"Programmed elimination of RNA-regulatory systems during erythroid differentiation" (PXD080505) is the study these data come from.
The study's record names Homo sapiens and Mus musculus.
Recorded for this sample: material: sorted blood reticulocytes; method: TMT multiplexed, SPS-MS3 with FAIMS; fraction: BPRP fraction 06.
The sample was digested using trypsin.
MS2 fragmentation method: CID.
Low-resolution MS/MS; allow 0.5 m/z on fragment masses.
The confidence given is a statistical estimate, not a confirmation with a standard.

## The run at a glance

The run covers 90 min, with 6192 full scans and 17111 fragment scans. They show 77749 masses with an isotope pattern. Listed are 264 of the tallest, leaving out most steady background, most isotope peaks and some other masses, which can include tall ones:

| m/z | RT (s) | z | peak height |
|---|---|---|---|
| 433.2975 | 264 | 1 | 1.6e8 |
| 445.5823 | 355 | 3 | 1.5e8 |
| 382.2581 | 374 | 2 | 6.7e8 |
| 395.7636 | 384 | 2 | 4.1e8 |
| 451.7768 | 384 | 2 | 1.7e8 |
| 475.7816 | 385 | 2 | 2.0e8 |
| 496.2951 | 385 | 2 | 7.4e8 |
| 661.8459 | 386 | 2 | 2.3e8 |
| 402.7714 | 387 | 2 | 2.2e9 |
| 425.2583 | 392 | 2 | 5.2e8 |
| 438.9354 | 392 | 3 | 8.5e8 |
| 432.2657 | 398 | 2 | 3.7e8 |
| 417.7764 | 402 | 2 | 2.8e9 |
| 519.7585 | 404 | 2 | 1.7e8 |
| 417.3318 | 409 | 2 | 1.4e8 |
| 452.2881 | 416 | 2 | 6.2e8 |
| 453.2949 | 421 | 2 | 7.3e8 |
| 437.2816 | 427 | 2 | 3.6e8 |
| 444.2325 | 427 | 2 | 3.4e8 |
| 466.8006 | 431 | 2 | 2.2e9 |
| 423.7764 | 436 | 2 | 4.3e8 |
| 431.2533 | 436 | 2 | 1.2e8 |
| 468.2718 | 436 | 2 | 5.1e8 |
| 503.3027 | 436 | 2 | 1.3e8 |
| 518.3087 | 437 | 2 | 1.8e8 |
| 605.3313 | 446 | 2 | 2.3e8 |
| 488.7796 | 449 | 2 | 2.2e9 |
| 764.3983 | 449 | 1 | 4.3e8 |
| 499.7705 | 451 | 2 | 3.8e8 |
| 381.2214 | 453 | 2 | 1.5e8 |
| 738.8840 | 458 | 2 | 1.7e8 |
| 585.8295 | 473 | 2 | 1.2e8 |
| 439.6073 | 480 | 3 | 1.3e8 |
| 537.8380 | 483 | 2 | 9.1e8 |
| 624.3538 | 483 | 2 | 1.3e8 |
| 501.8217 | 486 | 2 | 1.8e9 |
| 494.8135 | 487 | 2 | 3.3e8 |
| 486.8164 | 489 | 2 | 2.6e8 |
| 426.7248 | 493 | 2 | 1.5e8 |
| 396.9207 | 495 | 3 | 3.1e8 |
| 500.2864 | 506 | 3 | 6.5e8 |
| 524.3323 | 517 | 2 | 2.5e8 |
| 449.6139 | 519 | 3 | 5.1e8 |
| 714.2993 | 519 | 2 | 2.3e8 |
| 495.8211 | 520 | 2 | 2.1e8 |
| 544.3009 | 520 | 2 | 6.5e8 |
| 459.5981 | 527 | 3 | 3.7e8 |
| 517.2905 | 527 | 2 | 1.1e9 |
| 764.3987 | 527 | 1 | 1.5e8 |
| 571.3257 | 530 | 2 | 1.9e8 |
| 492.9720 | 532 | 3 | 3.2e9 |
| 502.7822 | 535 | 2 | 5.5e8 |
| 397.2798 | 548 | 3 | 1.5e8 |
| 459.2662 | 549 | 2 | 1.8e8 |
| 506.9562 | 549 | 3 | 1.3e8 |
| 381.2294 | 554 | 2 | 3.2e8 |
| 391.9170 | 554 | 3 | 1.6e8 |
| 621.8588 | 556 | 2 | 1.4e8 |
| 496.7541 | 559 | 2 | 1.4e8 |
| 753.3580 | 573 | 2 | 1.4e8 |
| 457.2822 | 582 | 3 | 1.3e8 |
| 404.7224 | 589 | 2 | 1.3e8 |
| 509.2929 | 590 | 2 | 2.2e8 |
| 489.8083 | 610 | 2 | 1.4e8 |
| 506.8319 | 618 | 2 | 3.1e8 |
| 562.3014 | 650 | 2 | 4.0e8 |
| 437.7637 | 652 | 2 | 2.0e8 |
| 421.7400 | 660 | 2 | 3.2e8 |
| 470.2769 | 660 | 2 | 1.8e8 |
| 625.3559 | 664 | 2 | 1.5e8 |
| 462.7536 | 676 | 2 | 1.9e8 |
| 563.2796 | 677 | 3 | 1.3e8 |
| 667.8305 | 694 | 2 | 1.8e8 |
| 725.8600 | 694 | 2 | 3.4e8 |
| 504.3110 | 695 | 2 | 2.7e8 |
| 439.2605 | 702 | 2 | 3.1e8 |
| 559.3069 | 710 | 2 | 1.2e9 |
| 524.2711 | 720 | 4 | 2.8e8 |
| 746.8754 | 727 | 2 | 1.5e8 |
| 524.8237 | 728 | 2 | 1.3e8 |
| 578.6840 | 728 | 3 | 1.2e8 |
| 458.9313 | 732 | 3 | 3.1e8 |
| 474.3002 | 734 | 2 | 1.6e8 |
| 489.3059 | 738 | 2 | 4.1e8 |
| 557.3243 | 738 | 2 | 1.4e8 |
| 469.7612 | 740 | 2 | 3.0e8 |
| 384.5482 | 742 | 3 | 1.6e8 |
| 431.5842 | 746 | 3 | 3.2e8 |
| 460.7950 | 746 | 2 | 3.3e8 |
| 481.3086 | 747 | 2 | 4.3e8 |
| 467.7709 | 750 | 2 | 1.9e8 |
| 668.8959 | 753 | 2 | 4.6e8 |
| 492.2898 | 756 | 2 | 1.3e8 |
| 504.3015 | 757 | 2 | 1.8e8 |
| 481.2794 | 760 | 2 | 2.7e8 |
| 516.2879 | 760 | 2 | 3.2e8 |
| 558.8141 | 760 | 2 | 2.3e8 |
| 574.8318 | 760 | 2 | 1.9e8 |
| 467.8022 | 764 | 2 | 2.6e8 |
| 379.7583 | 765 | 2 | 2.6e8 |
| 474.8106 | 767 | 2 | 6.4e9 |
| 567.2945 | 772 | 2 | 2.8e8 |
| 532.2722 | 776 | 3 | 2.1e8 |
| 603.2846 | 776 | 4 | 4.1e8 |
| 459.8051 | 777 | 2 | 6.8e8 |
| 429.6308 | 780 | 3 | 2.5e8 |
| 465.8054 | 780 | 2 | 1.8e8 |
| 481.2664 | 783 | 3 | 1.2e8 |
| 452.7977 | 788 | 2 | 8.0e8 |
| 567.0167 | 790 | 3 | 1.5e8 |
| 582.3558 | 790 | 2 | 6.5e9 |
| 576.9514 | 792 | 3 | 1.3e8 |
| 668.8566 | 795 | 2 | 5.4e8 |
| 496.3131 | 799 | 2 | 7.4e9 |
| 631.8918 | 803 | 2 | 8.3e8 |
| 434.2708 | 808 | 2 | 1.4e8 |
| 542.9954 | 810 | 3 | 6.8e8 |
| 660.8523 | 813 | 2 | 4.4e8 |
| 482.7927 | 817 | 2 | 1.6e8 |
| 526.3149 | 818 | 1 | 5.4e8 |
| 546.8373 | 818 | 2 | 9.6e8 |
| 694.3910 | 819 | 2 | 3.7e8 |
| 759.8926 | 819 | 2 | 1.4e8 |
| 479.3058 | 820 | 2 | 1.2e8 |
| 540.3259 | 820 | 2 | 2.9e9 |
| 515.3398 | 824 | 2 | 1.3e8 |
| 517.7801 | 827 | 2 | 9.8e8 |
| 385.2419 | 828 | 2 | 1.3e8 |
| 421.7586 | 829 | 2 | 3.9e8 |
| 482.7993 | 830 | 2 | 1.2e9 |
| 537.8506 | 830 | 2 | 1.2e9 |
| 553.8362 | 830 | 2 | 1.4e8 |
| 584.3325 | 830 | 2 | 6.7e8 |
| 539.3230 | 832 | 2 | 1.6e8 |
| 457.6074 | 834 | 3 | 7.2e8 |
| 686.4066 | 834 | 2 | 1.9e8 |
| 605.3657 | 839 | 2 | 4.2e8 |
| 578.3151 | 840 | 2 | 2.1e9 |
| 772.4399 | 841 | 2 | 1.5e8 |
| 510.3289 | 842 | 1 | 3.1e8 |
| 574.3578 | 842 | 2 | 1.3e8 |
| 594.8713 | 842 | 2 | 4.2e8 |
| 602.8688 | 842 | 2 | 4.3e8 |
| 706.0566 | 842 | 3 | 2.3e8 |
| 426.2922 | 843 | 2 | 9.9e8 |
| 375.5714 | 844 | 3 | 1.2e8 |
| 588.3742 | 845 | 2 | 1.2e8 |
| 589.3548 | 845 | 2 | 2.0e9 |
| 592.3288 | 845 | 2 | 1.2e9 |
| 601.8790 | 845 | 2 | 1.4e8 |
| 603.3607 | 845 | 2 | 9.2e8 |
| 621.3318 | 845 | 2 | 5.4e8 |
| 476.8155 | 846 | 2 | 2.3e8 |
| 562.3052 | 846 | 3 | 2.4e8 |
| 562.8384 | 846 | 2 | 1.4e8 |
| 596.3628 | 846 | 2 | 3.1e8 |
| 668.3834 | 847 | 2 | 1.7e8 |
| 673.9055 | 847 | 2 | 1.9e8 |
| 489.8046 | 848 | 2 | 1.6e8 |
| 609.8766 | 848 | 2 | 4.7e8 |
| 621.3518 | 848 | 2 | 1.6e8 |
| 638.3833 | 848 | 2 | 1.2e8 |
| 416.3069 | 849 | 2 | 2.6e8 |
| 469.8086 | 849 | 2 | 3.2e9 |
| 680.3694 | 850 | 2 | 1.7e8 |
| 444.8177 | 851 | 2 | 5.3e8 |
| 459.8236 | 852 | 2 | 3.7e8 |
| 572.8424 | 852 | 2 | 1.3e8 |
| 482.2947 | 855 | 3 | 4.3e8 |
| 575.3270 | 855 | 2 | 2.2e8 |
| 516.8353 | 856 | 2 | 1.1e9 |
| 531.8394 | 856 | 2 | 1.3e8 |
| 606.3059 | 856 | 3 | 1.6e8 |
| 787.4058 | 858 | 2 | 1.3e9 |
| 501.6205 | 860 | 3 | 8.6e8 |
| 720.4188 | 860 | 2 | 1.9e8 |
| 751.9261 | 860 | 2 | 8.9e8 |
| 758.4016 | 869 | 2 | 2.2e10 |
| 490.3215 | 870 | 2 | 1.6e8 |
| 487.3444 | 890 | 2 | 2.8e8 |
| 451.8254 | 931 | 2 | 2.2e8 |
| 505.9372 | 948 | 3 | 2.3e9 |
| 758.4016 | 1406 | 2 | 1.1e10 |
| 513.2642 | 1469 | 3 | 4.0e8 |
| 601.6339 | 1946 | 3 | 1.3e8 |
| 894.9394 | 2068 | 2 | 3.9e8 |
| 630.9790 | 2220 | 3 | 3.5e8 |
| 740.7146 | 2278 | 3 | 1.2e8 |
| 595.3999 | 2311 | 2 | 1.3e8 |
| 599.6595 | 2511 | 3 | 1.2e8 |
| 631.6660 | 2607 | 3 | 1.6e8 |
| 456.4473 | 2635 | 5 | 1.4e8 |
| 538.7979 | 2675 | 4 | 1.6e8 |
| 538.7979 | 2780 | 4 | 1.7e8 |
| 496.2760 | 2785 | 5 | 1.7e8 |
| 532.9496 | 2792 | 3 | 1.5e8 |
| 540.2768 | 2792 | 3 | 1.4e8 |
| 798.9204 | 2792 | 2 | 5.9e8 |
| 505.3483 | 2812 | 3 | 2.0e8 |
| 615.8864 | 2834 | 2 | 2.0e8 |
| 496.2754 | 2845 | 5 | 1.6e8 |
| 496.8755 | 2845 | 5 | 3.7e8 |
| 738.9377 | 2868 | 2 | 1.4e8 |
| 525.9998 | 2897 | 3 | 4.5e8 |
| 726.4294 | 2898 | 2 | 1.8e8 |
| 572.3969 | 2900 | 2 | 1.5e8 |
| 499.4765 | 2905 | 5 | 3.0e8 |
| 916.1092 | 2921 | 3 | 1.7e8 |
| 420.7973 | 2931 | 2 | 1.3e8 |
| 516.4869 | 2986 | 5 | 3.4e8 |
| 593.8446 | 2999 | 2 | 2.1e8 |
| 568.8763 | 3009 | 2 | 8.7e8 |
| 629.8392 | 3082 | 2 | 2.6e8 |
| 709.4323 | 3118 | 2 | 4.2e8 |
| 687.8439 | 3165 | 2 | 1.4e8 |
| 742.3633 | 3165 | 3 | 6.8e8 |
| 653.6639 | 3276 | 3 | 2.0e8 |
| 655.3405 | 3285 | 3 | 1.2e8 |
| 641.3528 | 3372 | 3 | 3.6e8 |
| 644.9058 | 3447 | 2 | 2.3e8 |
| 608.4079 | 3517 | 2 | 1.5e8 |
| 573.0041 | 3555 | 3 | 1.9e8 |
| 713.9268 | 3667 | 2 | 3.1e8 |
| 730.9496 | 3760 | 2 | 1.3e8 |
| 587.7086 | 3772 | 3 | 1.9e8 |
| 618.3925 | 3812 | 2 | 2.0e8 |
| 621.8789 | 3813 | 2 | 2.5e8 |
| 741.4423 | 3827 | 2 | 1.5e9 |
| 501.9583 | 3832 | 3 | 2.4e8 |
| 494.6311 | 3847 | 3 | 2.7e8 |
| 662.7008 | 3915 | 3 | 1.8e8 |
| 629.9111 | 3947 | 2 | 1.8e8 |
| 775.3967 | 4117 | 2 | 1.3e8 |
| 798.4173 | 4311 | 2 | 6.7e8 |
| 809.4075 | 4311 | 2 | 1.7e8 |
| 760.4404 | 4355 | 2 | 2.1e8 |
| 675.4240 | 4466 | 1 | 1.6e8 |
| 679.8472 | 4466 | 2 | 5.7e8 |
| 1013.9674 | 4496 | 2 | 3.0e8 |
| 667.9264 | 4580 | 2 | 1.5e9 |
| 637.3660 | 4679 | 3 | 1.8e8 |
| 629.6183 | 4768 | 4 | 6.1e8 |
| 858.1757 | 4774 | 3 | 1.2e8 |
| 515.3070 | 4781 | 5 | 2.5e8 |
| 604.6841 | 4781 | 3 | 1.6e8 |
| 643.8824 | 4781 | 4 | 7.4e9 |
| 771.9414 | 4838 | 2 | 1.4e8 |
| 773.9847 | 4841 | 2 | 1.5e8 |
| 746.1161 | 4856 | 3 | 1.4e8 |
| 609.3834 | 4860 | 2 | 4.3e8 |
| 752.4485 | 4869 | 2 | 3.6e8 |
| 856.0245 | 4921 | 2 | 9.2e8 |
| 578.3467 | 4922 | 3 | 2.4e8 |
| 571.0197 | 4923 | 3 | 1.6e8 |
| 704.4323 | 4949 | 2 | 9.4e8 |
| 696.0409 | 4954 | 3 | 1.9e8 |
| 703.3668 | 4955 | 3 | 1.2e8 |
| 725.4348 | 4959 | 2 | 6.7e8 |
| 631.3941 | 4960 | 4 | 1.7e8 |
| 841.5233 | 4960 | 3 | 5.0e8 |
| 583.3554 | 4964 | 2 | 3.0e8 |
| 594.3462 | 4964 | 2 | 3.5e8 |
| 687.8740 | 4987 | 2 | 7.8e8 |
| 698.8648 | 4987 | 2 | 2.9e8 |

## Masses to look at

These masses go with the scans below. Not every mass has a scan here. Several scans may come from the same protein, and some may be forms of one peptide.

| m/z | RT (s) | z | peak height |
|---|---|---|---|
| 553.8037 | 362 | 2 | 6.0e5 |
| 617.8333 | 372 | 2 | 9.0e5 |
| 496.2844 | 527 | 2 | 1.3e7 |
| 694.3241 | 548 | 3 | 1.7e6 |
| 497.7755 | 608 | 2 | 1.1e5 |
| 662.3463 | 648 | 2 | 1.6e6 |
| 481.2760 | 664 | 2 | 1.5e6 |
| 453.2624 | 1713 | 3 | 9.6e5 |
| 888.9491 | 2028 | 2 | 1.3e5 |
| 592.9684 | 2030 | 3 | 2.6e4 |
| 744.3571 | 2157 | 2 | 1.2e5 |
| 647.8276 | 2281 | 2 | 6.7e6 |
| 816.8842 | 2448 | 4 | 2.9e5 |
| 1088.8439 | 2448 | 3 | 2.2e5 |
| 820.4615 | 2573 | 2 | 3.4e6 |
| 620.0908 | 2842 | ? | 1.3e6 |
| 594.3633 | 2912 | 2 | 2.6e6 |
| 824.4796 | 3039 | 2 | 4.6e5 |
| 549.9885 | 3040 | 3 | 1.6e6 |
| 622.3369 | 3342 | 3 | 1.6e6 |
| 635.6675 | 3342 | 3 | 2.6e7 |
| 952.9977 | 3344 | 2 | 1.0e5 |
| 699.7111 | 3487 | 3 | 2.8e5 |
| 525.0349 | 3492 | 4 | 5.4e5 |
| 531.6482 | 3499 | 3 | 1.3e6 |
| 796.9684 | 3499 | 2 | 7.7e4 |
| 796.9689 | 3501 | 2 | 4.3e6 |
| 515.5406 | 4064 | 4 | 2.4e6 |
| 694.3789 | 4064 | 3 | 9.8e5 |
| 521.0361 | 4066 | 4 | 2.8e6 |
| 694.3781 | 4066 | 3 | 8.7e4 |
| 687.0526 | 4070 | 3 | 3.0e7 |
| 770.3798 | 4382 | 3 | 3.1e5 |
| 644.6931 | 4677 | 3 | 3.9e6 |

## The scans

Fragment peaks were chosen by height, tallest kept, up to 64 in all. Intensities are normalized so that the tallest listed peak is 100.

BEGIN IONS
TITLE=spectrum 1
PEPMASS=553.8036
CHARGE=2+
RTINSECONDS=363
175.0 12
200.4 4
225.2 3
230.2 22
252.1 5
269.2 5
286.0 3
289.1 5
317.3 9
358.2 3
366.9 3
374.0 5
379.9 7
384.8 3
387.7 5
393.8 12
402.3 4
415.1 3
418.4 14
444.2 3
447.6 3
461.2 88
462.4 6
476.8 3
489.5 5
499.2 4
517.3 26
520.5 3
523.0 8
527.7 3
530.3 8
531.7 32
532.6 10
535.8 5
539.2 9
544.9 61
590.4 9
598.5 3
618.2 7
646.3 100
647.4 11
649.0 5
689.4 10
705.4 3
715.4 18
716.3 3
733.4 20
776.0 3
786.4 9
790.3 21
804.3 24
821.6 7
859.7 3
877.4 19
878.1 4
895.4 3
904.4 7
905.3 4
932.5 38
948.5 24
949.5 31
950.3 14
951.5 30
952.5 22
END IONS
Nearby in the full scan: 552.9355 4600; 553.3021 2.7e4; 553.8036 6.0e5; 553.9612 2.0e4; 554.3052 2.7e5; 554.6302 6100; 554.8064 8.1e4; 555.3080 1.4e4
Fragment annotation: 175.0 -> y1 | 374.0 -> y3 | 461.2 -> y4 | 590.4 -> y5 | 689.4 -> y6 | 790.3 -> y7 | 317.3 -> b1 | 418.4 -> b2 | 517.3 -> b3 | 646.3 -> b4 | 733.4 -> b5 | 804.3 -> b6 | 932.5 -> b7 | 444.2 -> y4-17 | 499.2 -> b3-18 | 715.4 -> b5-18 | 786.4 -> b6-18 | 289.1 -> a1 | 705.4 -> a5 | 544.9 -> precursor-18^2+ | 462.4 -> y4 isotope | 647.4 -> b4 isotope | 716.3 -> b5-18 isotope
Candidate peptides:
1) [TMT6plex]-STVESAQR - very high, 99%

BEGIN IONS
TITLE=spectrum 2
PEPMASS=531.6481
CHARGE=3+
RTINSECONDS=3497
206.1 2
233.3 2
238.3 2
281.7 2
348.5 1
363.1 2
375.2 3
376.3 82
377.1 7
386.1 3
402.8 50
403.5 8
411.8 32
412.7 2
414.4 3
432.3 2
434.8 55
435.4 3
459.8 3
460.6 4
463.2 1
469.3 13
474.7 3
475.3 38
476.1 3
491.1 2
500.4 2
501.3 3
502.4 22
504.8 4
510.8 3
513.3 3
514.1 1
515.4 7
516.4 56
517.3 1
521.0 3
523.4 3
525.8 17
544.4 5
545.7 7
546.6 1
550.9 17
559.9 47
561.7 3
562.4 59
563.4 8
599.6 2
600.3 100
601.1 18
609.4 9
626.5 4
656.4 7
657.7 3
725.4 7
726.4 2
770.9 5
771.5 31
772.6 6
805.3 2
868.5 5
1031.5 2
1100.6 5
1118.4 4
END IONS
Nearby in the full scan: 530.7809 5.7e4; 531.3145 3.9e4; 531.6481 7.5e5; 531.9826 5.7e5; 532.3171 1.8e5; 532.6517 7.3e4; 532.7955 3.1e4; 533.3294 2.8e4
Fragment annotation: 376.3 -> y1 | 475.3 -> y2 | 562.4 -> y3 | 725.4 -> y4 | 411.8 -> y5^2+ | 469.3 -> y6^2+ | 414.4 -> b2 | 656.4 -> b4 | 771.5 -> b5 | 868.5 -> b6 | 434.8 -> b6^2+ | 1031.5 -> b7 | 516.4 -> b7^2+ | 559.9 -> b8^2+ | 609.4 -> b9^2+ | 544.4 -> y3-18 | 402.8 -> y5-18^2+ | 403.5 -> y5-17^2+ | 1100.6 -> b8-18 | 550.9 -> b8-18^2+ | 600.3 -> b9-18^2+ | 525.8 -> precursor-18^3+ | 377.1 -> y1 isotope | 563.4 -> y3 isotope | 726.4 -> y4 isotope | 772.6 -> b5 isotope
Candidate peptides:
1) [TMT6plex]-IAIEDPYSVK[TMT6plex] - very high, 99%

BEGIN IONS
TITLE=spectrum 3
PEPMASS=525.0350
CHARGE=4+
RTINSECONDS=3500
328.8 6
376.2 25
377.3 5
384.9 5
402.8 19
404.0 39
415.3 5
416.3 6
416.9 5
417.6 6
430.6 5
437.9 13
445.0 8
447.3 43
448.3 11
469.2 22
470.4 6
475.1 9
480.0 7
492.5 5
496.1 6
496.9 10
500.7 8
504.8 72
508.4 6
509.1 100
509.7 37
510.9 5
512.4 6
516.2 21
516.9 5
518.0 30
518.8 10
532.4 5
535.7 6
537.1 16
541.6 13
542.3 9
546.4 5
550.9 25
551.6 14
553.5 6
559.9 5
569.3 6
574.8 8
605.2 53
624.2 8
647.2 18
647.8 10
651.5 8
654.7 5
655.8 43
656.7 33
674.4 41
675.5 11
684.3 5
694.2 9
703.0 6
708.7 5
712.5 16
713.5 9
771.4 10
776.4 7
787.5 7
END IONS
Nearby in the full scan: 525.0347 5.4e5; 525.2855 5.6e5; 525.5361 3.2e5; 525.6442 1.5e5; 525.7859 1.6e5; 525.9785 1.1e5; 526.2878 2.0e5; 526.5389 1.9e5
Fragment annotation: 376.2 -> y1 | 447.3 -> y2 | 546.4 -> y3 | 537.1 -> y7^2+ | 605.2 -> y8^2+ | 404.0 -> y8^3+ | 655.8 -> y9^2+ | 712.5 -> y10^2+ | 542.3 -> y12^3+ | 674.4 -> b4 | 787.5 -> b5 | 448.3 -> y2 isotope | 675.5 -> b4 isotope
Candidate peptides:
1) [TMT6plex]-FPSLLTHNENM[Oxidation]VAK[TMT6plex] plus a sodium ion in place of a proton (+21.982 Da), site not determined - high, 90%

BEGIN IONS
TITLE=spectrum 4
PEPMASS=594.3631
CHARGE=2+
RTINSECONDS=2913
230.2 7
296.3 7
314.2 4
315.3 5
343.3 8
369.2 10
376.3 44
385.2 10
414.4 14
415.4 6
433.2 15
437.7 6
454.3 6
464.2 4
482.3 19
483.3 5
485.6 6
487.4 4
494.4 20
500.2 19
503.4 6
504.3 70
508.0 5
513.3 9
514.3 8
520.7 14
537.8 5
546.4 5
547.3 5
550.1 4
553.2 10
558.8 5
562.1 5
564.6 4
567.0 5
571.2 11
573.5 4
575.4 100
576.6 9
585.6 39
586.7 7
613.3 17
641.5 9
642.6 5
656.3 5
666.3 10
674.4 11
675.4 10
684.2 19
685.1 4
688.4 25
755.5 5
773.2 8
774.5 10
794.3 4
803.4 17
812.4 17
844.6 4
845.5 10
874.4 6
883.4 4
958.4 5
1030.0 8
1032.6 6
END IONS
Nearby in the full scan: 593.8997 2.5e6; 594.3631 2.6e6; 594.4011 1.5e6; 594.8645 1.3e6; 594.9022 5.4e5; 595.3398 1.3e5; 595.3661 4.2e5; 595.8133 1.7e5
Fragment annotation: 376.3 -> y1 | 504.3 -> y2 | 575.4 -> y3 | 688.4 -> y4 | 803.4 -> y5 | 874.4 -> y6 | 494.4 -> y7^2+ | 537.8 -> y8^2+ | 314.2 -> b3 | 385.2 -> b4 | 500.2 -> b5 | 613.3 -> b6 | 684.2 -> b7 | 812.4 -> b8 | 487.4 -> y2-17 | 296.3 -> b3-18 | 482.3 -> b5-18 | 666.3 -> b7-18 | 794.3 -> b8-18 | 585.6 -> precursor-18^2+ | 483.3 -> b5-18 isotope | 685.1 -> b7 isotope
Candidate peptides:
1) ISLADIAQK[TMT6plex] - very high, 99%

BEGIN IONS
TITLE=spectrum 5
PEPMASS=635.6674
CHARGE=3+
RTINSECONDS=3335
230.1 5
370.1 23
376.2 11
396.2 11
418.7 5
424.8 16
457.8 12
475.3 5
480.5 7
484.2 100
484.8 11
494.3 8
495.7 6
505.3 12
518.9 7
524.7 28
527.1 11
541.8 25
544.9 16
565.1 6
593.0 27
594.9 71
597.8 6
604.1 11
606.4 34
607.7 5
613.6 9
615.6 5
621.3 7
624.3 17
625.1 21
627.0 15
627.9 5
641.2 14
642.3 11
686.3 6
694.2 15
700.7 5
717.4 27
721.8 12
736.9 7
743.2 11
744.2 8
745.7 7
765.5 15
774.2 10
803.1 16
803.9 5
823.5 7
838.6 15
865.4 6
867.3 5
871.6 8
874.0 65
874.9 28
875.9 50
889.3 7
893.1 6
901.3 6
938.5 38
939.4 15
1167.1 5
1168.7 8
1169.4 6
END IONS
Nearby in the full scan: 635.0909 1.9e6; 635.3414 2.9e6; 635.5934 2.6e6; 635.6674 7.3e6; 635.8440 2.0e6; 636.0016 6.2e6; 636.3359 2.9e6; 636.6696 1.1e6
Fragment annotation: 376.2 -> y1 | 505.3 -> y2 | 717.4 -> y4 | 484.2 -> y6^2+ | 541.8 -> y7^2+ | 606.4 -> y8^2+ | 721.8 -> y10^2+ | 803.1 -> y11^2+ | 565.1 -> b3 | 694.2 -> b4 | 823.5 -> b5 | 938.5 -> b6 | 594.9 -> b8^2+ | 765.5 -> b11^2+ | 475.3 -> y6-18^2+ | 939.4 -> b6 isotope
Candidate peptides:
1) [TMT6plex]-AYTEEDLDLVEK[TMT6plex] and a sodium ion in place of a proton (+21.982 Da), position not fixed by the fragments - high, 90%

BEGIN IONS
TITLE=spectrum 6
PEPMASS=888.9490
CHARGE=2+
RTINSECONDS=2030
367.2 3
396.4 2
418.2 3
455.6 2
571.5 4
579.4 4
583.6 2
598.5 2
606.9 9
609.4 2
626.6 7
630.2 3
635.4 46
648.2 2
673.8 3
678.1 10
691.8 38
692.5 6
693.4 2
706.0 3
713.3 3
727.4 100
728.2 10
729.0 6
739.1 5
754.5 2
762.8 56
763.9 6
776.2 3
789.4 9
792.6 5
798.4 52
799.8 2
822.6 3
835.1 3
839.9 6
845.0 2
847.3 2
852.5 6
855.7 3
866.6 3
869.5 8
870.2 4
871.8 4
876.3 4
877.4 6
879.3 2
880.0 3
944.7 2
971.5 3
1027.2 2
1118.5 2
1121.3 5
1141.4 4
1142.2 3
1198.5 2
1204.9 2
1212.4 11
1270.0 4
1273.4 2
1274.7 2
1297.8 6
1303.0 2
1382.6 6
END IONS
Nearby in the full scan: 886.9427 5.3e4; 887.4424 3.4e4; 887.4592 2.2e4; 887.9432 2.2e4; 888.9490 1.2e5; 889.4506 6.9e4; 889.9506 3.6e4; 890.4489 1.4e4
Fragment annotation: 1198.5 -> y13 | 367.2 -> b1 | 579.4 -> b3 | 739.1 -> b4 | 1027.2 -> b8 | 1141.4 -> b9 | 1212.4 -> b10 | 606.9 -> b10^2+ | 635.4 -> b11^2+ | 1382.6 -> b12 | 691.8 -> b12^2+ | 727.4 -> b13^2+ | 762.8 -> b14^2+ | 789.4 -> b15-18^2+ or y9-18 | 798.4 -> b15^2+ or a5 | 880.0 -> precursor-18^2+
Candidate peptides:
1) [TMT6plex]-HLVC[Carbamidomethyl]SSGGNAGIAAAY - very high, 99%

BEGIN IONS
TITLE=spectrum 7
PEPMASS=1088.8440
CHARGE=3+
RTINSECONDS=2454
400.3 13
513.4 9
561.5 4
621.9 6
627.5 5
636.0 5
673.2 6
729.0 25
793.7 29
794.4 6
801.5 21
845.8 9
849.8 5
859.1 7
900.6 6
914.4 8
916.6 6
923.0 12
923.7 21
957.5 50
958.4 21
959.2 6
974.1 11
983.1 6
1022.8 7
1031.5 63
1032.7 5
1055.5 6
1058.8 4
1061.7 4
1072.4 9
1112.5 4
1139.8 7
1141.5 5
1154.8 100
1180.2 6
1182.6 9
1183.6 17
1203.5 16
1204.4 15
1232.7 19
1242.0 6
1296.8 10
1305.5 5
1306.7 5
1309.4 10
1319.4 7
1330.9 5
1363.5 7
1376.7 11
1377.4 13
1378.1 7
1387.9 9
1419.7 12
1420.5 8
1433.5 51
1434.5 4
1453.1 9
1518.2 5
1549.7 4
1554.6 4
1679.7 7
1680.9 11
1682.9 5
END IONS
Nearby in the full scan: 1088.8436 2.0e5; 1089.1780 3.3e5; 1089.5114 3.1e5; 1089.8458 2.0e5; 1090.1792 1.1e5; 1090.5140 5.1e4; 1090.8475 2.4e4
Fragment annotation: 400.3 -> y3 | 513.4 -> y4 | 673.2 -> y5 | 801.5 -> y6 | 900.6 -> y7 | 957.5 -> y8 | 1072.4 -> y9 | 1203.5 -> y10 | 1419.7 -> y12 | 1679.7 -> y14 | 627.5 -> b3 | 1141.5 -> b8 | 636.0 -> b9^2+ | 729.0 -> b11^2+ | 859.1 -> b13^2+ | 923.7 -> b14^2+ | 974.1 -> b15^2+ | 1031.5 -> b16^2+ | 1154.8 -> b18^2+ | 1232.7 -> b20^2+ | 1296.8 -> b21^2+ | 1376.7 -> b22^2+ | 1433.5 -> b23^2+ | 1055.5 -> y9-17 | 794.4 -> b5-17 | 793.7 -> b12^2+ or b5-18 | 1453.1 -> y25-17^2+ or y25-18^2+ | 958.4 -> y8 isotope | 1204.4 -> y10 isotope | 1420.5 -> y12 isotope
Candidate peptides:
1) [TMT6plex]-IQRPSTTQEGEEMETDMDGVQC[Carbamidomethyl]IPQR - very high, 99%

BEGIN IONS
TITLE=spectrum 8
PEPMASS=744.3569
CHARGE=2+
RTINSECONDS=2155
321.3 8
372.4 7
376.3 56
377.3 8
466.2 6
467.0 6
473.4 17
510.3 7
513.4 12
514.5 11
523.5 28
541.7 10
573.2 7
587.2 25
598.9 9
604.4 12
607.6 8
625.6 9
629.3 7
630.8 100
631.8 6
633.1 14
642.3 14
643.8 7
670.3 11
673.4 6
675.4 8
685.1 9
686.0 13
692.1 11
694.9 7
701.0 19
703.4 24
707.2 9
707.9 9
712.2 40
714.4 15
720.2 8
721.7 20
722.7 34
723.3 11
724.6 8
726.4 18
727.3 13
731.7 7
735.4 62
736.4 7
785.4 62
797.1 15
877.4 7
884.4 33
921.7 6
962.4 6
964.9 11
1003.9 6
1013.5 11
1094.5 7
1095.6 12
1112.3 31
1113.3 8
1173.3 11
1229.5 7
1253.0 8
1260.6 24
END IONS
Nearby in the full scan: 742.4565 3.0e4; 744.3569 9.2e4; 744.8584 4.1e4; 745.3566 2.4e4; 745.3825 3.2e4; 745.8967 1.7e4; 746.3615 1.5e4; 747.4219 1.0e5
Fragment annotation: 376.3 -> y1 | 523.5 -> y2 | 670.3 -> y3 | 785.4 -> y4 | 884.4 -> y5 | 1013.5 -> y6 | 1260.6 -> y8 | 630.8 -> y8^2+ | 604.4 -> b5 | 703.4 -> b6 | 1112.3 -> b9 | 1094.5 -> b9-18 | 587.2 -> b5-17 or y7^2+ | 735.4 -> precursor-18^2+ | 377.3 -> y1 isotope | 1113.3 -> b9 isotope
Candidate peptides:
1) NISC[Carbamidomethyl]EVDM[Oxidation]FK[TMT6plex] - very high, 99%

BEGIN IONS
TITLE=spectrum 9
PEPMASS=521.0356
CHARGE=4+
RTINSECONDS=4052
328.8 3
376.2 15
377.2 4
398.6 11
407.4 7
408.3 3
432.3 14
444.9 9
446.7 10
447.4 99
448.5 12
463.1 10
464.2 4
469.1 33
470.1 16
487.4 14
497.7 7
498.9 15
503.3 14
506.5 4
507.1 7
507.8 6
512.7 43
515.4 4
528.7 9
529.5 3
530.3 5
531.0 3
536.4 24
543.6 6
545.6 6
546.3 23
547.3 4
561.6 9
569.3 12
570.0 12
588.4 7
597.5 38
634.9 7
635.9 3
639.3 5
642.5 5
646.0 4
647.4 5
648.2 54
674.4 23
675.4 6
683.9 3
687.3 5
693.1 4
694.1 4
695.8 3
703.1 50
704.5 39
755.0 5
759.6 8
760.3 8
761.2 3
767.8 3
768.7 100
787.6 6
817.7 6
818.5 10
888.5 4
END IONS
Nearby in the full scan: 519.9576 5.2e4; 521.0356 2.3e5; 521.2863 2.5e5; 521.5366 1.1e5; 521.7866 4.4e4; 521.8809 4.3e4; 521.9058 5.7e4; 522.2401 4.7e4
Relative to scan 3, this peptide measures about 16.00 Da lighter. Recurring here: scan 3's b4, b5, y1, y2 and y3. Shifted by that mass, divided by the ion's charge: scan 3's y7^2+ to 528.7, y8^2+ to 597.5, y8^3+ to 398.6, y9^2+ to 648.2, y10^2+ to 704.5.
Fragment annotation: 376.2 -> y1 | 447.4 -> y2 | 546.3 -> y3 | 528.7 -> y7^2+ | 597.5 -> y8^2+ | 398.6 -> y8^3+ | 648.2 -> y9^2+ | 432.3 -> y9^3+ | 704.5 -> y10^2+ | 674.4 -> b4 | 787.6 -> b5 | 888.5 -> b6 | 444.9 -> b6^2+ | 646.0 -> b9^2+ | 703.1 -> b10^2+ | 768.7 -> b11^2+ | 448.5 -> y2 isotope | 547.3 -> y3 isotope | 675.4 -> b4 isotope
Candidate peptides:
1) [TMT6plex]-FPSLLTHNENMVAK[TMT6plex] and a sodium ion in place of a proton (+21.982 Da), position not fixed by the fragments - high, 90%

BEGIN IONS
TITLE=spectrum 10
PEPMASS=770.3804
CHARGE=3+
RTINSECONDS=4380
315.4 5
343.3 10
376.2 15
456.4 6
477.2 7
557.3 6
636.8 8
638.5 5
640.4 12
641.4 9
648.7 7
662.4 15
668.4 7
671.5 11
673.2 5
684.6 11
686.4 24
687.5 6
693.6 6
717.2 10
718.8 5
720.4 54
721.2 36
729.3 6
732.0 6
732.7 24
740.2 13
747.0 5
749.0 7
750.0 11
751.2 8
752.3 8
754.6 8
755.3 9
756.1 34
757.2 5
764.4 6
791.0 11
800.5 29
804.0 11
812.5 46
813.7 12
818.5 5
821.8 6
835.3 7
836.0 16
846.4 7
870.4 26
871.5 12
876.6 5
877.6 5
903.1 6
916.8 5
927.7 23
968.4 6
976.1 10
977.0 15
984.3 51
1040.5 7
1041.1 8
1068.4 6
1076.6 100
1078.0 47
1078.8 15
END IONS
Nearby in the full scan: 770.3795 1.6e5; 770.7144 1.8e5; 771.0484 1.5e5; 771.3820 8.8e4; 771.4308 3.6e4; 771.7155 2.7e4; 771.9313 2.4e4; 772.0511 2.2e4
Fragment annotation: 376.2 -> y1 | 477.2 -> y2 | 640.4 -> y3 | 732.7 -> y10^2+ | 812.5 -> y11^2+ | 927.7 -> y13^2+ | 984.3 -> y14^2+ | 343.3 -> b1 | 456.4 -> b2 | 557.3 -> b3 | 686.4 -> b4 | 846.4 -> b5 | 1040.5 -> b7 | 835.3 -> b12^2+ | 668.4 -> b4-18 | 315.4 -> a1 | 687.5 -> b4 isotope
Candidate peptides:
1) [TMT6plex]-LLTEC[Carbamidomethyl]PPMMDTEYTK[TMT6plex] and a sodium ion in place of a proton (+21.982 Da), position not fixed by the fragments - high, 90%

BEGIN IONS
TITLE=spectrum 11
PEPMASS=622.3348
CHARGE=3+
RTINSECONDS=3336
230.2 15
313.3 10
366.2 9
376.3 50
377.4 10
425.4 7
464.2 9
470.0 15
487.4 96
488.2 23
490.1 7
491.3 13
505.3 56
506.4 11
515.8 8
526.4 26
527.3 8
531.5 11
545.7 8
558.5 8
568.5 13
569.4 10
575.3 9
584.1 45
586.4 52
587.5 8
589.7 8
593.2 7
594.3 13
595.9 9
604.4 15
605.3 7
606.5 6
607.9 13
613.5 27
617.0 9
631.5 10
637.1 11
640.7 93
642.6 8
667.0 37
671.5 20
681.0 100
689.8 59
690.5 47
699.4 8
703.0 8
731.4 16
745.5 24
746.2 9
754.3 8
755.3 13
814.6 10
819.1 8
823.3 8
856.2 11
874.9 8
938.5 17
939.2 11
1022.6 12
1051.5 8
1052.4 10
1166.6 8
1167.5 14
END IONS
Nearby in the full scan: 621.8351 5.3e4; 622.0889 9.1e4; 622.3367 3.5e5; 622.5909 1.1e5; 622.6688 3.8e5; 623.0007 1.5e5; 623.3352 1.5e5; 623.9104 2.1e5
Fragment annotation: no assignments
Candidate peptides: not identified

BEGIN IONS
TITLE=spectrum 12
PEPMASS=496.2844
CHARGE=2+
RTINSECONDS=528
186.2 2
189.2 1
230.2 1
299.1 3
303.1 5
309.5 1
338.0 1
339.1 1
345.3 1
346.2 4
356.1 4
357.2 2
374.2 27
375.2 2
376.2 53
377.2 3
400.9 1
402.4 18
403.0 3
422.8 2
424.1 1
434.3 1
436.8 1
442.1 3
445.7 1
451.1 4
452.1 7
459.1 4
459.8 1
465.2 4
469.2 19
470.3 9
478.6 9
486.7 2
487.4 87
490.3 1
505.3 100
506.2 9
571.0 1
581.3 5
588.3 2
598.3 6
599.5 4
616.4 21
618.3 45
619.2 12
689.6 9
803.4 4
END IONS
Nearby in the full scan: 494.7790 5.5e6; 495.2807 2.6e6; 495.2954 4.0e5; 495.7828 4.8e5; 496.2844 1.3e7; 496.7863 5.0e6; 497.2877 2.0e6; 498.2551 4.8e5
Fragment annotation: 376.2 -> y1 | 505.3 -> y2 | 618.3 -> y3 | 689.6 -> y4 | 803.4 -> y5 | 402.4 -> y5^2+ | 303.1 -> b3 | 374.2 -> b4 | 616.4 -> b6 | 356.1 -> b4-18 | 469.2 -> b5-18 | 598.3 -> b6-18 | 346.2 -> a4 | 487.4 -> precursor-18^2+ | 375.2 -> b4 isotope | 377.2 -> y1 isotope | 506.2 -> y2 isotope | 619.2 -> y3 isotope
Candidate peptides:
1) TSNALEK[TMT6plex] - very high, 99%

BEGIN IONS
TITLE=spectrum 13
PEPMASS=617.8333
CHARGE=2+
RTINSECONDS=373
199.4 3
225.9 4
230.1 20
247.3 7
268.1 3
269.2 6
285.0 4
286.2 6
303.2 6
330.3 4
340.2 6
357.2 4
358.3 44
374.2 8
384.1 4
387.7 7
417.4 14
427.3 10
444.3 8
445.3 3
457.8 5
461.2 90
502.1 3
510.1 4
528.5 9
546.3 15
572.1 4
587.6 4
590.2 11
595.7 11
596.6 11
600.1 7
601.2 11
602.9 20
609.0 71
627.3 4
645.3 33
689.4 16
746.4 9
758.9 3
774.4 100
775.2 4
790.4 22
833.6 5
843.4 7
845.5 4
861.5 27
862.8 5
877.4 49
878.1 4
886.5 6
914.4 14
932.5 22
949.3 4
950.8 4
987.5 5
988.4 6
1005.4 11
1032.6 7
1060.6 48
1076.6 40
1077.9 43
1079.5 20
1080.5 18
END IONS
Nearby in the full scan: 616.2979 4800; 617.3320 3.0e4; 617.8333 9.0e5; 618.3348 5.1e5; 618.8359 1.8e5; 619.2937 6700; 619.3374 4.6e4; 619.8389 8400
Compared with scan 1, this peptide measures about 128.06 Da heavier. The peaks in common include that scan's y3, y4, y5, y6 and y7. Shifted by that mass: scan 1's b2 to 546.3 (b3 here), b3 to 645.3 (b4 here), b4 to 774.4 (b5 here), b5 to 861.5 (b6 here), b6 to 932.5 (b7 here).
Fragment annotation: 303.2 -> y2 | 374.2 -> y3 | 461.2 -> y4 | 590.2 -> y5 | 689.4 -> y6 | 790.4 -> y7 | 877.4 -> y8 | 358.3 -> b1 | 546.3 -> b3 | 645.3 -> b4 | 774.4 -> b5 | 861.5 -> b6 | 932.5 -> b7 | 1060.6 -> b8 | 286.2 -> y2-17 | 357.2 -> y3-17 | 427.3 -> b2-18 | 627.3 -> b4-18 | 843.4 -> b6-18 | 914.4 -> b7-18 | 330.3 -> a1 | 417.4 -> a2 | 746.4 -> a5 | 1032.6 -> a8 | 609.0 -> precursor-18^2+
Candidate peptides:
1) [TMT6plex]-QSTVESAQR - very high, 99%

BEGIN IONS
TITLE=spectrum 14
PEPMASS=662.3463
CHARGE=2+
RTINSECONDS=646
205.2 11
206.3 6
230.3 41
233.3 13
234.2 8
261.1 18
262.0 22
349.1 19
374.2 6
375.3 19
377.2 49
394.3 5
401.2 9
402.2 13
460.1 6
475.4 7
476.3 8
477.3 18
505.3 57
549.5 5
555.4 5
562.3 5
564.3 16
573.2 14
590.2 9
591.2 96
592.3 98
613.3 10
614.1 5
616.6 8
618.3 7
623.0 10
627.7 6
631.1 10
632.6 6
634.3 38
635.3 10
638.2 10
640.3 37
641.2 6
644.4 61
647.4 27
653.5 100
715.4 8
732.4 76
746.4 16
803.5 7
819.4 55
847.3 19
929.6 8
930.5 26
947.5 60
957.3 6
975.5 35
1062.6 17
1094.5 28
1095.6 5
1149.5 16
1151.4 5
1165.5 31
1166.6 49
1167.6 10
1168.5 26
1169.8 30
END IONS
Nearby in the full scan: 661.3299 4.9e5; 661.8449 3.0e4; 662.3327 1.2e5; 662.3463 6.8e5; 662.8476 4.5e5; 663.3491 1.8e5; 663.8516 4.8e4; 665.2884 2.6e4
Fragment annotation: 262.0 -> y2 | 349.1 -> y3 | 635.3 -> y6 | 732.4 -> y7 | 819.4 -> y8 | 947.5 -> y9 | 377.2 -> b1 | 505.3 -> b2 | 592.3 -> b3 | 746.4 -> b5 | 847.3 -> b6 | 975.5 -> b7 | 1062.6 -> b8 | 1149.5 -> b9 | 618.3 -> y6-17 | 715.4 -> y7-17 | 401.2 -> y8-18^2+ | 930.5 -> y9-17 | 957.3 -> b7-18 | 564.3 -> a3 | 477.3 -> a2 or y4 | 653.5 -> precursor-18^2+
Candidate peptides:
1) [TMT6plex]-FQSPGTQSSR - very high, 99%

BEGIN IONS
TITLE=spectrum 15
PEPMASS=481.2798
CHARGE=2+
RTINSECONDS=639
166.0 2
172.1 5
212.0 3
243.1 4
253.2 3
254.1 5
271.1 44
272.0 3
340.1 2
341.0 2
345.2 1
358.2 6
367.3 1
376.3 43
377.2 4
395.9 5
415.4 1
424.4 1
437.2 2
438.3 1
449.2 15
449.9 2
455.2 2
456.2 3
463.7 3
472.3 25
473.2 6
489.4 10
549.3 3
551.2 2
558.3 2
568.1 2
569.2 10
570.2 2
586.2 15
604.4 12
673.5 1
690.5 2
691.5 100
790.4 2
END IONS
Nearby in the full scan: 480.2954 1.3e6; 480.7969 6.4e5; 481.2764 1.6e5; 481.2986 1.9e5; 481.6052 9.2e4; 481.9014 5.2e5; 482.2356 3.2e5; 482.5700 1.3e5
Fragment annotation: no assignments
Candidate peptides: none found

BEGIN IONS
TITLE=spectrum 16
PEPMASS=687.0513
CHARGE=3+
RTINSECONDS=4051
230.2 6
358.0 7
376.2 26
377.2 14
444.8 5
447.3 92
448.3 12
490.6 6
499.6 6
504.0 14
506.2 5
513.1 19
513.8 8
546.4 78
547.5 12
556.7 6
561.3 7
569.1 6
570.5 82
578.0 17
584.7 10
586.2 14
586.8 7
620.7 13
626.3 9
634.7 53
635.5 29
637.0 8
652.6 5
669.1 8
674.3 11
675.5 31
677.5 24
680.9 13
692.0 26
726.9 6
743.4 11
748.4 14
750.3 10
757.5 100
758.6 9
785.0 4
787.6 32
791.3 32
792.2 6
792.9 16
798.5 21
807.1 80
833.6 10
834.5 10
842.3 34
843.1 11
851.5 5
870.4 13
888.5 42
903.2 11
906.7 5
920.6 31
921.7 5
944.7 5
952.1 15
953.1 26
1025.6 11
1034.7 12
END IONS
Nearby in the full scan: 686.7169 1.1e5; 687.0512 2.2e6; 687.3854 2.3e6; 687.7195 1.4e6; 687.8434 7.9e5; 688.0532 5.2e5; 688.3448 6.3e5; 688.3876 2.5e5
Against scan 9, this peptide measures about 21.98 Da lighter. Shared peaks include that scan's b4, b5, b6, y1, y2 and y3. Moved by the same mass, divided by the ion's charge: scan 9's b9^2+ to 634.7, b10^2+ to 692.0, b11^2+ to 757.5, y8^2+ to 586.2, y9^2+ to 637.0.
Fragment annotation: 376.2 -> y1 | 447.3 -> y2 | 546.4 -> y3 | 677.5 -> y4 | 791.3 -> y5 | 920.6 -> y6 | 1034.7 -> y7 | 586.2 -> y8^2+ | 637.0 -> y9^2+ | 750.3 -> y11^2+ | 561.3 -> b3 | 674.3 -> b4 | 787.6 -> b5 | 888.5 -> b6 | 1025.6 -> b7 | 513.8 -> b7^2+ | 570.5 -> b8^2+ | 634.7 -> b9^2+ | 692.0 -> b10^2+ | 757.5 -> b11^2+ | 807.1 -> b12^2+ | 870.4 -> b6-18 | 748.4 -> b11-18^2+ | 842.3 -> y13^2+ or b13^2+ | 448.3 -> y2 isotope | 547.5 -> y3 isotope | 792.2 -> y5 isotope | 921.7 -> y6 isotope
Candidate peptides:
1) [TMT6plex]-FPSLLTHNENMVAK[TMT6plex] - very high, 99%

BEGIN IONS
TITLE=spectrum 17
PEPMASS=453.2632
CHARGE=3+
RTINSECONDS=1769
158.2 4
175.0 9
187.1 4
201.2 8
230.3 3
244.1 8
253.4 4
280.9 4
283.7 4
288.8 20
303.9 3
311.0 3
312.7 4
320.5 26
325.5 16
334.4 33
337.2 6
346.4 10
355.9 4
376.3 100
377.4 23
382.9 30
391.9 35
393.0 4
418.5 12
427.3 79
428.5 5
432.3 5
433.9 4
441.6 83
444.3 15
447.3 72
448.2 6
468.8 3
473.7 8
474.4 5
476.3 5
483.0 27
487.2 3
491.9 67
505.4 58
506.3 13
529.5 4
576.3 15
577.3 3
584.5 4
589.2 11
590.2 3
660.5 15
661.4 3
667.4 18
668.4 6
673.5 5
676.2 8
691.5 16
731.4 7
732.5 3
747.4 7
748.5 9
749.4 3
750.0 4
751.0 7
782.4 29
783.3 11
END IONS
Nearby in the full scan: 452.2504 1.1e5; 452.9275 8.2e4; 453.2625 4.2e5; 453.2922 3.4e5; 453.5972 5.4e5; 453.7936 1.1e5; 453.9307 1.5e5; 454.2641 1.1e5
Fragment annotation: 376.3 -> y1 | 505.4 -> y2 | 576.3 -> y3 | 288.8 -> y3^2+ | 782.4 -> b4 | 391.9 -> b4^2+ | 491.9 -> b6^2+ | 382.9 -> b4-18^2+ | 483.0 -> b6-18^2+ | 418.5 -> b5-18^2+ or y5-17^2+ | 447.3 -> precursor-18^3+ | 377.4 -> y1 isotope | 577.3 -> y3 isotope | 783.3 -> b4 isotope
Candidate peptides:
1) [TMT6plex]-EFYIAEK[TMT6plex] - high, 90%

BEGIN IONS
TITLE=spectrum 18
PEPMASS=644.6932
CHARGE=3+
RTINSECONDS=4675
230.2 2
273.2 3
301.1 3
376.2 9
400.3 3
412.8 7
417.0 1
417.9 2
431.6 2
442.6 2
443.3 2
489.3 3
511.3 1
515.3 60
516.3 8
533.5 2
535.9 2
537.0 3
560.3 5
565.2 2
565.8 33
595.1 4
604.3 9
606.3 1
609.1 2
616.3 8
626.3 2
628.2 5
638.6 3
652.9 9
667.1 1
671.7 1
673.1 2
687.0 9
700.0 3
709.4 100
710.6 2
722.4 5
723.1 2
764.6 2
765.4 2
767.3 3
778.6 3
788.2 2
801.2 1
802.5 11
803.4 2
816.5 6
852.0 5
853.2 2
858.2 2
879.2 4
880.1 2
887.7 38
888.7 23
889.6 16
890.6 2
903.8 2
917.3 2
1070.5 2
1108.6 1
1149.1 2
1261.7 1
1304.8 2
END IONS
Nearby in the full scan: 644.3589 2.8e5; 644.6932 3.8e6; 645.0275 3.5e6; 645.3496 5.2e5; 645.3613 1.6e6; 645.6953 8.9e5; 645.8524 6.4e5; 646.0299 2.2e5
Fragment annotation: 376.2 -> y1 | 489.3 -> y2 | 560.3 -> y3 | 802.5 -> y5 | 1070.5 -> y7 | 604.3 -> y8^2+ | 652.9 -> y9^2+ | 709.4 -> y10^2+ | 767.3 -> y11^2+ | 816.5 -> y12^2+ | 301.1 -> b1 | 400.3 -> b2 | 515.3 -> b3 | 565.8 -> b8^2+ | 687.0 -> b10^2+ | 722.4 -> b11^2+ | 273.2 -> a1 | 516.3 -> b3 isotope | 803.4 -> y5 isotope
Candidate peptides:
1) [TMT6plex]-AVDIPHMDIEALK[TMT6plex] plus a sodium ion in place of a proton (+21.982 Da), site not determined - high, 90%

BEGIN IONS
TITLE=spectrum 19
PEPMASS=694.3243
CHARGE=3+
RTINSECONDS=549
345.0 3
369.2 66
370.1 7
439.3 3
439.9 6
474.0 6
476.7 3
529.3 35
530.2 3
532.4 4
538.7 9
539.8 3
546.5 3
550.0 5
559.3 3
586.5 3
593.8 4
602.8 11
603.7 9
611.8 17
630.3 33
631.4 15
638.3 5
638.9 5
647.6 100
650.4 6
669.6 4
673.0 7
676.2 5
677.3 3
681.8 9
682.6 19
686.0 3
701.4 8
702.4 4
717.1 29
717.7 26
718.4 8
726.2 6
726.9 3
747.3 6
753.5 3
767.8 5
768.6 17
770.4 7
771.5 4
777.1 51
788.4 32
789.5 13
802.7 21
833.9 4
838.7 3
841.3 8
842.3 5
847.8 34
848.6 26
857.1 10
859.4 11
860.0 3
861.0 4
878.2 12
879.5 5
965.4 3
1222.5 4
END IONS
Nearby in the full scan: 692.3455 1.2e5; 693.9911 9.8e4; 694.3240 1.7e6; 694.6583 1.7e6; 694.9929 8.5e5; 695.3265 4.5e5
Fragment annotation: 369.2 -> y3 | 529.3 -> y4 | 630.3 -> y5 | 701.4 -> y6 | 788.4 -> y7 | 859.4 -> y8 | 532.4 -> b3 | 965.4 -> b8 | 1222.5 -> b10 | 611.8 -> b10^2+ | 647.6 -> b11^2+ | 777.1 -> b14^2+ | 857.1 -> b15^2+ | 770.4 -> y7-18 | 841.3 -> y8-18 | 538.7 -> b9-18^2+ | 638.3 -> b11-18^2+ | 681.8 -> b12-18^2+ | 847.8 -> b15-18^2+ | 370.1 -> y3 isotope | 530.2 -> y4 isotope | 631.4 -> y5 isotope | 702.4 -> y6 isotope | 789.5 -> y7 isotope | 842.3 -> y8-18 isotope
Candidate peptides:
1) [TMT6plex]-SSQASGMSEQASATC[Carbamidomethyl]PPR - very high, 99%

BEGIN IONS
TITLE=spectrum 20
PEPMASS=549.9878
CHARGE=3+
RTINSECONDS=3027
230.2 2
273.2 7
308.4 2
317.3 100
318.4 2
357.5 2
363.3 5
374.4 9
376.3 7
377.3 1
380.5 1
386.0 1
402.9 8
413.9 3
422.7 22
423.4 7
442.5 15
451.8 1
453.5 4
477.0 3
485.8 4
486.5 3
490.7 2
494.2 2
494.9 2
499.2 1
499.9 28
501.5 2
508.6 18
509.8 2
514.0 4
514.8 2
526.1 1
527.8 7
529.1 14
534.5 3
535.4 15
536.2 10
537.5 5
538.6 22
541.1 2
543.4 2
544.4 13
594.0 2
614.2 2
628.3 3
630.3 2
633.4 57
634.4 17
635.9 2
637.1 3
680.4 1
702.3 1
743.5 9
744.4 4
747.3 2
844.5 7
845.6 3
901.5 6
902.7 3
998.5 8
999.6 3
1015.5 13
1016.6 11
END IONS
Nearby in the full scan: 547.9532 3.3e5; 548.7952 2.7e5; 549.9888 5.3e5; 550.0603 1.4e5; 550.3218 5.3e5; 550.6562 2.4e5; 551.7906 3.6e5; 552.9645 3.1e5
Fragment annotation: 376.3 -> y1 | 633.4 -> y3 | 317.3 -> y3^2+ | 374.4 -> y4^2+ | 402.9 -> y5^2+ | 543.4 -> b3 | 743.5 -> b5 | 844.5 -> b6 | 422.7 -> b6^2+ | 901.5 -> b7 | 1015.5 -> b8 | 508.6 -> b8^2+ | 363.3 -> b5-18^2+ | 413.9 -> b6-18^2+ | 442.5 -> b7-18^2+ | 998.5 -> b8-17 | 377.3 -> y1 isotope | 634.4 -> y3 isotope | 744.4 -> b5 isotope | 845.6 -> b6 isotope | 999.6 -> b8-17 isotope | 1016.6 -> b8 isotope
Candidate peptides:
1) [TMT6plex]-TVLSLTGNPC[Carbamidomethyl]K[TMT6plex] - very high, 99%

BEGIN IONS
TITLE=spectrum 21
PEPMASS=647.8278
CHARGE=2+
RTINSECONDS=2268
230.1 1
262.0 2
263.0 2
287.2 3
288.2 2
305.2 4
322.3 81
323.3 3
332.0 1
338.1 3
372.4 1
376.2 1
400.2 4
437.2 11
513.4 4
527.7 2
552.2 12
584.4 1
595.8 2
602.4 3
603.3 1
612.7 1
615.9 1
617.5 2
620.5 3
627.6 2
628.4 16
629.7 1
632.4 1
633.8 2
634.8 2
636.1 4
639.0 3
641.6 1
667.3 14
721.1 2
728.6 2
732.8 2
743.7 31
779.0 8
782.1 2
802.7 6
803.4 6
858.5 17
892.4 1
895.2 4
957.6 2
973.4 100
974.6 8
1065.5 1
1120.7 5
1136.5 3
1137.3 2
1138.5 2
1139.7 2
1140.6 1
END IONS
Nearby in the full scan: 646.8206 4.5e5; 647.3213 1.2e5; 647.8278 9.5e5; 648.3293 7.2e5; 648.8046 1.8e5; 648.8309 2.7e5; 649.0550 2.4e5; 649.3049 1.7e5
Fragment annotation: 322.3 -> y2 | 437.2 -> y3 | 552.2 -> y4 | 667.3 -> y5 | 895.2 -> y7 | 287.2 -> b1 | 400.2 -> b2 | 513.4 -> b3 | 628.4 -> b4 | 743.7 -> b5 | 858.5 -> b6 | 973.4 -> b7 | 1120.7 -> b8 | 305.2 -> y2-17 | 639.0 -> precursor-18^2+ | 974.6 -> b7 isotope
Candidate peptides:
1) [TMT6plex]-GIIDDDDFR - very high, 99%

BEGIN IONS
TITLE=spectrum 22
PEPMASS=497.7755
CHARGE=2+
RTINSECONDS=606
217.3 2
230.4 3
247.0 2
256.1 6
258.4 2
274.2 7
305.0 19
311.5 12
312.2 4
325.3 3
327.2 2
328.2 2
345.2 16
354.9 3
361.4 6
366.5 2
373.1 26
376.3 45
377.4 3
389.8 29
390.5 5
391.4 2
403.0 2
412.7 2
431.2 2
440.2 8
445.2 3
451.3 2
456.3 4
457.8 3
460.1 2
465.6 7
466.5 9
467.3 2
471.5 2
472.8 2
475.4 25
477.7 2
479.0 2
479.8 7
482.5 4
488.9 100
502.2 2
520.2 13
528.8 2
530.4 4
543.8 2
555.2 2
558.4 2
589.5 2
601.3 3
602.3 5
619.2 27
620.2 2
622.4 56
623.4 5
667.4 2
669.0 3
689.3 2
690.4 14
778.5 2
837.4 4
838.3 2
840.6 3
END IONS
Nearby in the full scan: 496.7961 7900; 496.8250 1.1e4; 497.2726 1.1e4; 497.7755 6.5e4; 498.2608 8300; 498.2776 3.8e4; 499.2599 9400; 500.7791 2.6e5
Fragment annotation: 376.3 -> y1 | 475.4 -> y2 | 622.4 -> y3 | 389.8 -> y5^2+ | 217.3 -> b2 | 274.2 -> b3 | 373.1 -> b4 | 520.2 -> b5 | 619.2 -> b6 | 256.1 -> b3-18 | 601.3 -> b6-18 | 345.2 -> a4 | 488.9 -> precursor-18^2+ | 377.4 -> y1 isotope | 620.2 -> b6 isotope | 623.4 -> y3 isotope
Candidate peptides:
1) DTGVM[Oxidation]VK[TMT6plex] - very high, 99%

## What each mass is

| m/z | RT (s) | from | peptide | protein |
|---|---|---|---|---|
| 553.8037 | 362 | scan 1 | [TMT6plex]-STVESAQR | Mthfd1 |
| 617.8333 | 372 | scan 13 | [TMT6plex]-QSTVESAQR | Mthfd1 |
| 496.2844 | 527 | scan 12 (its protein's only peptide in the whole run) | TSNALEK[TMT6plex] | Smap2 (rests on one peptide) |
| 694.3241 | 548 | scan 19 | [TMT6plex]-SSQASGMSEQASATC[Carbamidomethyl]PPR | Uso1 |
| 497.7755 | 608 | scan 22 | DTGVM[Oxidation]VK[TMT6plex] | Pnpt1 |
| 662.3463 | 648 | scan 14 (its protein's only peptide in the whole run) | [TMT6plex]-FQSPGTQSSR | Aldh16a1 (rests on one peptide) |
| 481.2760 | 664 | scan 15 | no label | - |
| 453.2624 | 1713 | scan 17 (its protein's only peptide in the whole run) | [TMT6plex]-EFYIAEK[TMT6plex] | Lcn11 (rests on one peptide) |
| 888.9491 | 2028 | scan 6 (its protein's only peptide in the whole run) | [TMT6plex]-HLVC[Carbamidomethyl]SSGGNAGIAAAY | Sdsl (rests on one peptide) |
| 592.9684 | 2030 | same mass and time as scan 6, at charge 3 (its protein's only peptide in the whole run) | [TMT6plex]-HLVC[Carbamidomethyl]SSGGNAGIAAAY | Sdsl (rests on one peptide) |
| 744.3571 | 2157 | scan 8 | NISC[Carbamidomethyl]EVDM[Oxidation]FK[TMT6plex] | Pnpt1 |
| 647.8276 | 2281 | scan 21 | [TMT6plex]-GIIDDDDFR | Tut7 |
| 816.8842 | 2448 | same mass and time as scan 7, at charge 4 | [TMT6plex]-IQRPSTTQEGEEMETDMDGVQC[Carbamidomethyl]IPQR | Huwe1 |
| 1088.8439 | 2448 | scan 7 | [TMT6plex]-IQRPSTTQEGEEMETDMDGVQC[Carbamidomethyl]IPQR | Huwe1 |
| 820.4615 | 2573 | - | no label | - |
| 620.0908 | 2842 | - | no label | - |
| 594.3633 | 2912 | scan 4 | ISLADIAQK[TMT6plex] | Psmd3 |
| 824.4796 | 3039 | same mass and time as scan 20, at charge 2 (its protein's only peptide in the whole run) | [TMT6plex]-TVLSLTGNPC[Carbamidomethyl]K[TMT6plex] | Ubr4 (rests on one peptide) |
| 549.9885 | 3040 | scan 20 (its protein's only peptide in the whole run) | [TMT6plex]-TVLSLTGNPC[Carbamidomethyl]K[TMT6plex] | Ubr4 (rests on one peptide) |
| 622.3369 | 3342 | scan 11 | no label | - |
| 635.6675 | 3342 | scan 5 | [TMT6plex]-AYTEEDLDLVEK[TMT6plex] + a sodium ion in place of a proton (+21.982 Da) (site open) | Mthfd1 |
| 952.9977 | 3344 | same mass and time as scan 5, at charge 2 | [TMT6plex]-AYTEEDLDLVEK[TMT6plex] with a sodium ion in place of a proton (+21.982 Da); the site is not settled | Mthfd1 |
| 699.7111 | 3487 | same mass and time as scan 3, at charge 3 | [TMT6plex]-FPSLLTHNENM[Oxidation]VAK[TMT6plex], carrying a sodium ion in place of a proton (+21.982 Da) at an undetermined site | Rpl10a |
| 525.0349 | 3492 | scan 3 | [TMT6plex]-FPSLLTHNENM[Oxidation]VAK[TMT6plex] with a sodium ion in place of a proton (+21.982 Da); the site is not settled | Rpl10a |
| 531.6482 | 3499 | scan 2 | [TMT6plex]-IAIEDPYSVK[TMT6plex] | Tut7 |
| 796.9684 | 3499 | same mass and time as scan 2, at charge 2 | [TMT6plex]-IAIEDPYSVK[TMT6plex] | Tut7 |
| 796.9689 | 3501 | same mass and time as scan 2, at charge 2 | [TMT6plex]-IAIEDPYSVK[TMT6plex] | Tut7 |
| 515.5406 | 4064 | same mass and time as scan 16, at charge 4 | [TMT6plex]-FPSLLTHNENMVAK[TMT6plex] | Rpl10a |
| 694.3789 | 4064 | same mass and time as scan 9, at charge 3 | [TMT6plex]-FPSLLTHNENMVAK[TMT6plex] with a sodium ion in place of a proton (+21.982 Da); the site is not settled | Rpl10a |
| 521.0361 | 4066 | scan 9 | [TMT6plex]-FPSLLTHNENMVAK[TMT6plex] with a sodium ion in place of a proton (+21.982 Da); the site is not settled | Rpl10a |
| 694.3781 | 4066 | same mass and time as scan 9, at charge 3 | [TMT6plex]-FPSLLTHNENMVAK[TMT6plex] with a sodium ion in place of a proton (+21.982 Da) (unlocalised) | Rpl10a |
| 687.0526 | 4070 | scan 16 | [TMT6plex]-FPSLLTHNENMVAK[TMT6plex] | Rpl10a |
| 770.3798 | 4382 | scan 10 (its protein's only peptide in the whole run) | [TMT6plex]-LLTEC[Carbamidomethyl]PPMMDTEYTK[TMT6plex] and a sodium ion in place of a proton (+21.982 Da), position not fixed by the fragments | Cse1l (rests on one peptide) |
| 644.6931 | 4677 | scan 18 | [TMT6plex]-AVDIPHMDIEALK[TMT6plex] with a sodium ion in place of a proton (+21.982 Da); the site is not settled | Rpl10a |

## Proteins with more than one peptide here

- Scans 1, 5 and 13: 3 peptides of C-1-tetrahydrofolate synthase, cytoplasmic (Mthfd1, Q922D8). These scans cover residues 285-293 and 722-733 of its 935 residues.
- Scans 2 and 21: 2 peptides of Terminal uridylyltransferase 7 (Tut7, Q5BLK4). These scans cover residues 17-25 and 593-602 of its 1491 residues.
- Scans 3, 9, 16 and 18: 2 peptides of Large ribosomal subunit protein uL1 (Rpl10a, P53026). These scans cover residues 79-91 and 134-147 of its 217 residues.
- Scans 8 and 22: 2 peptides of Polyribonucleotide nucleotidyltransferase 1, mitochondrial (Pnpt1, Q8K1R3). These scans cover residues 369-378 and 691-697 of its 783 residues.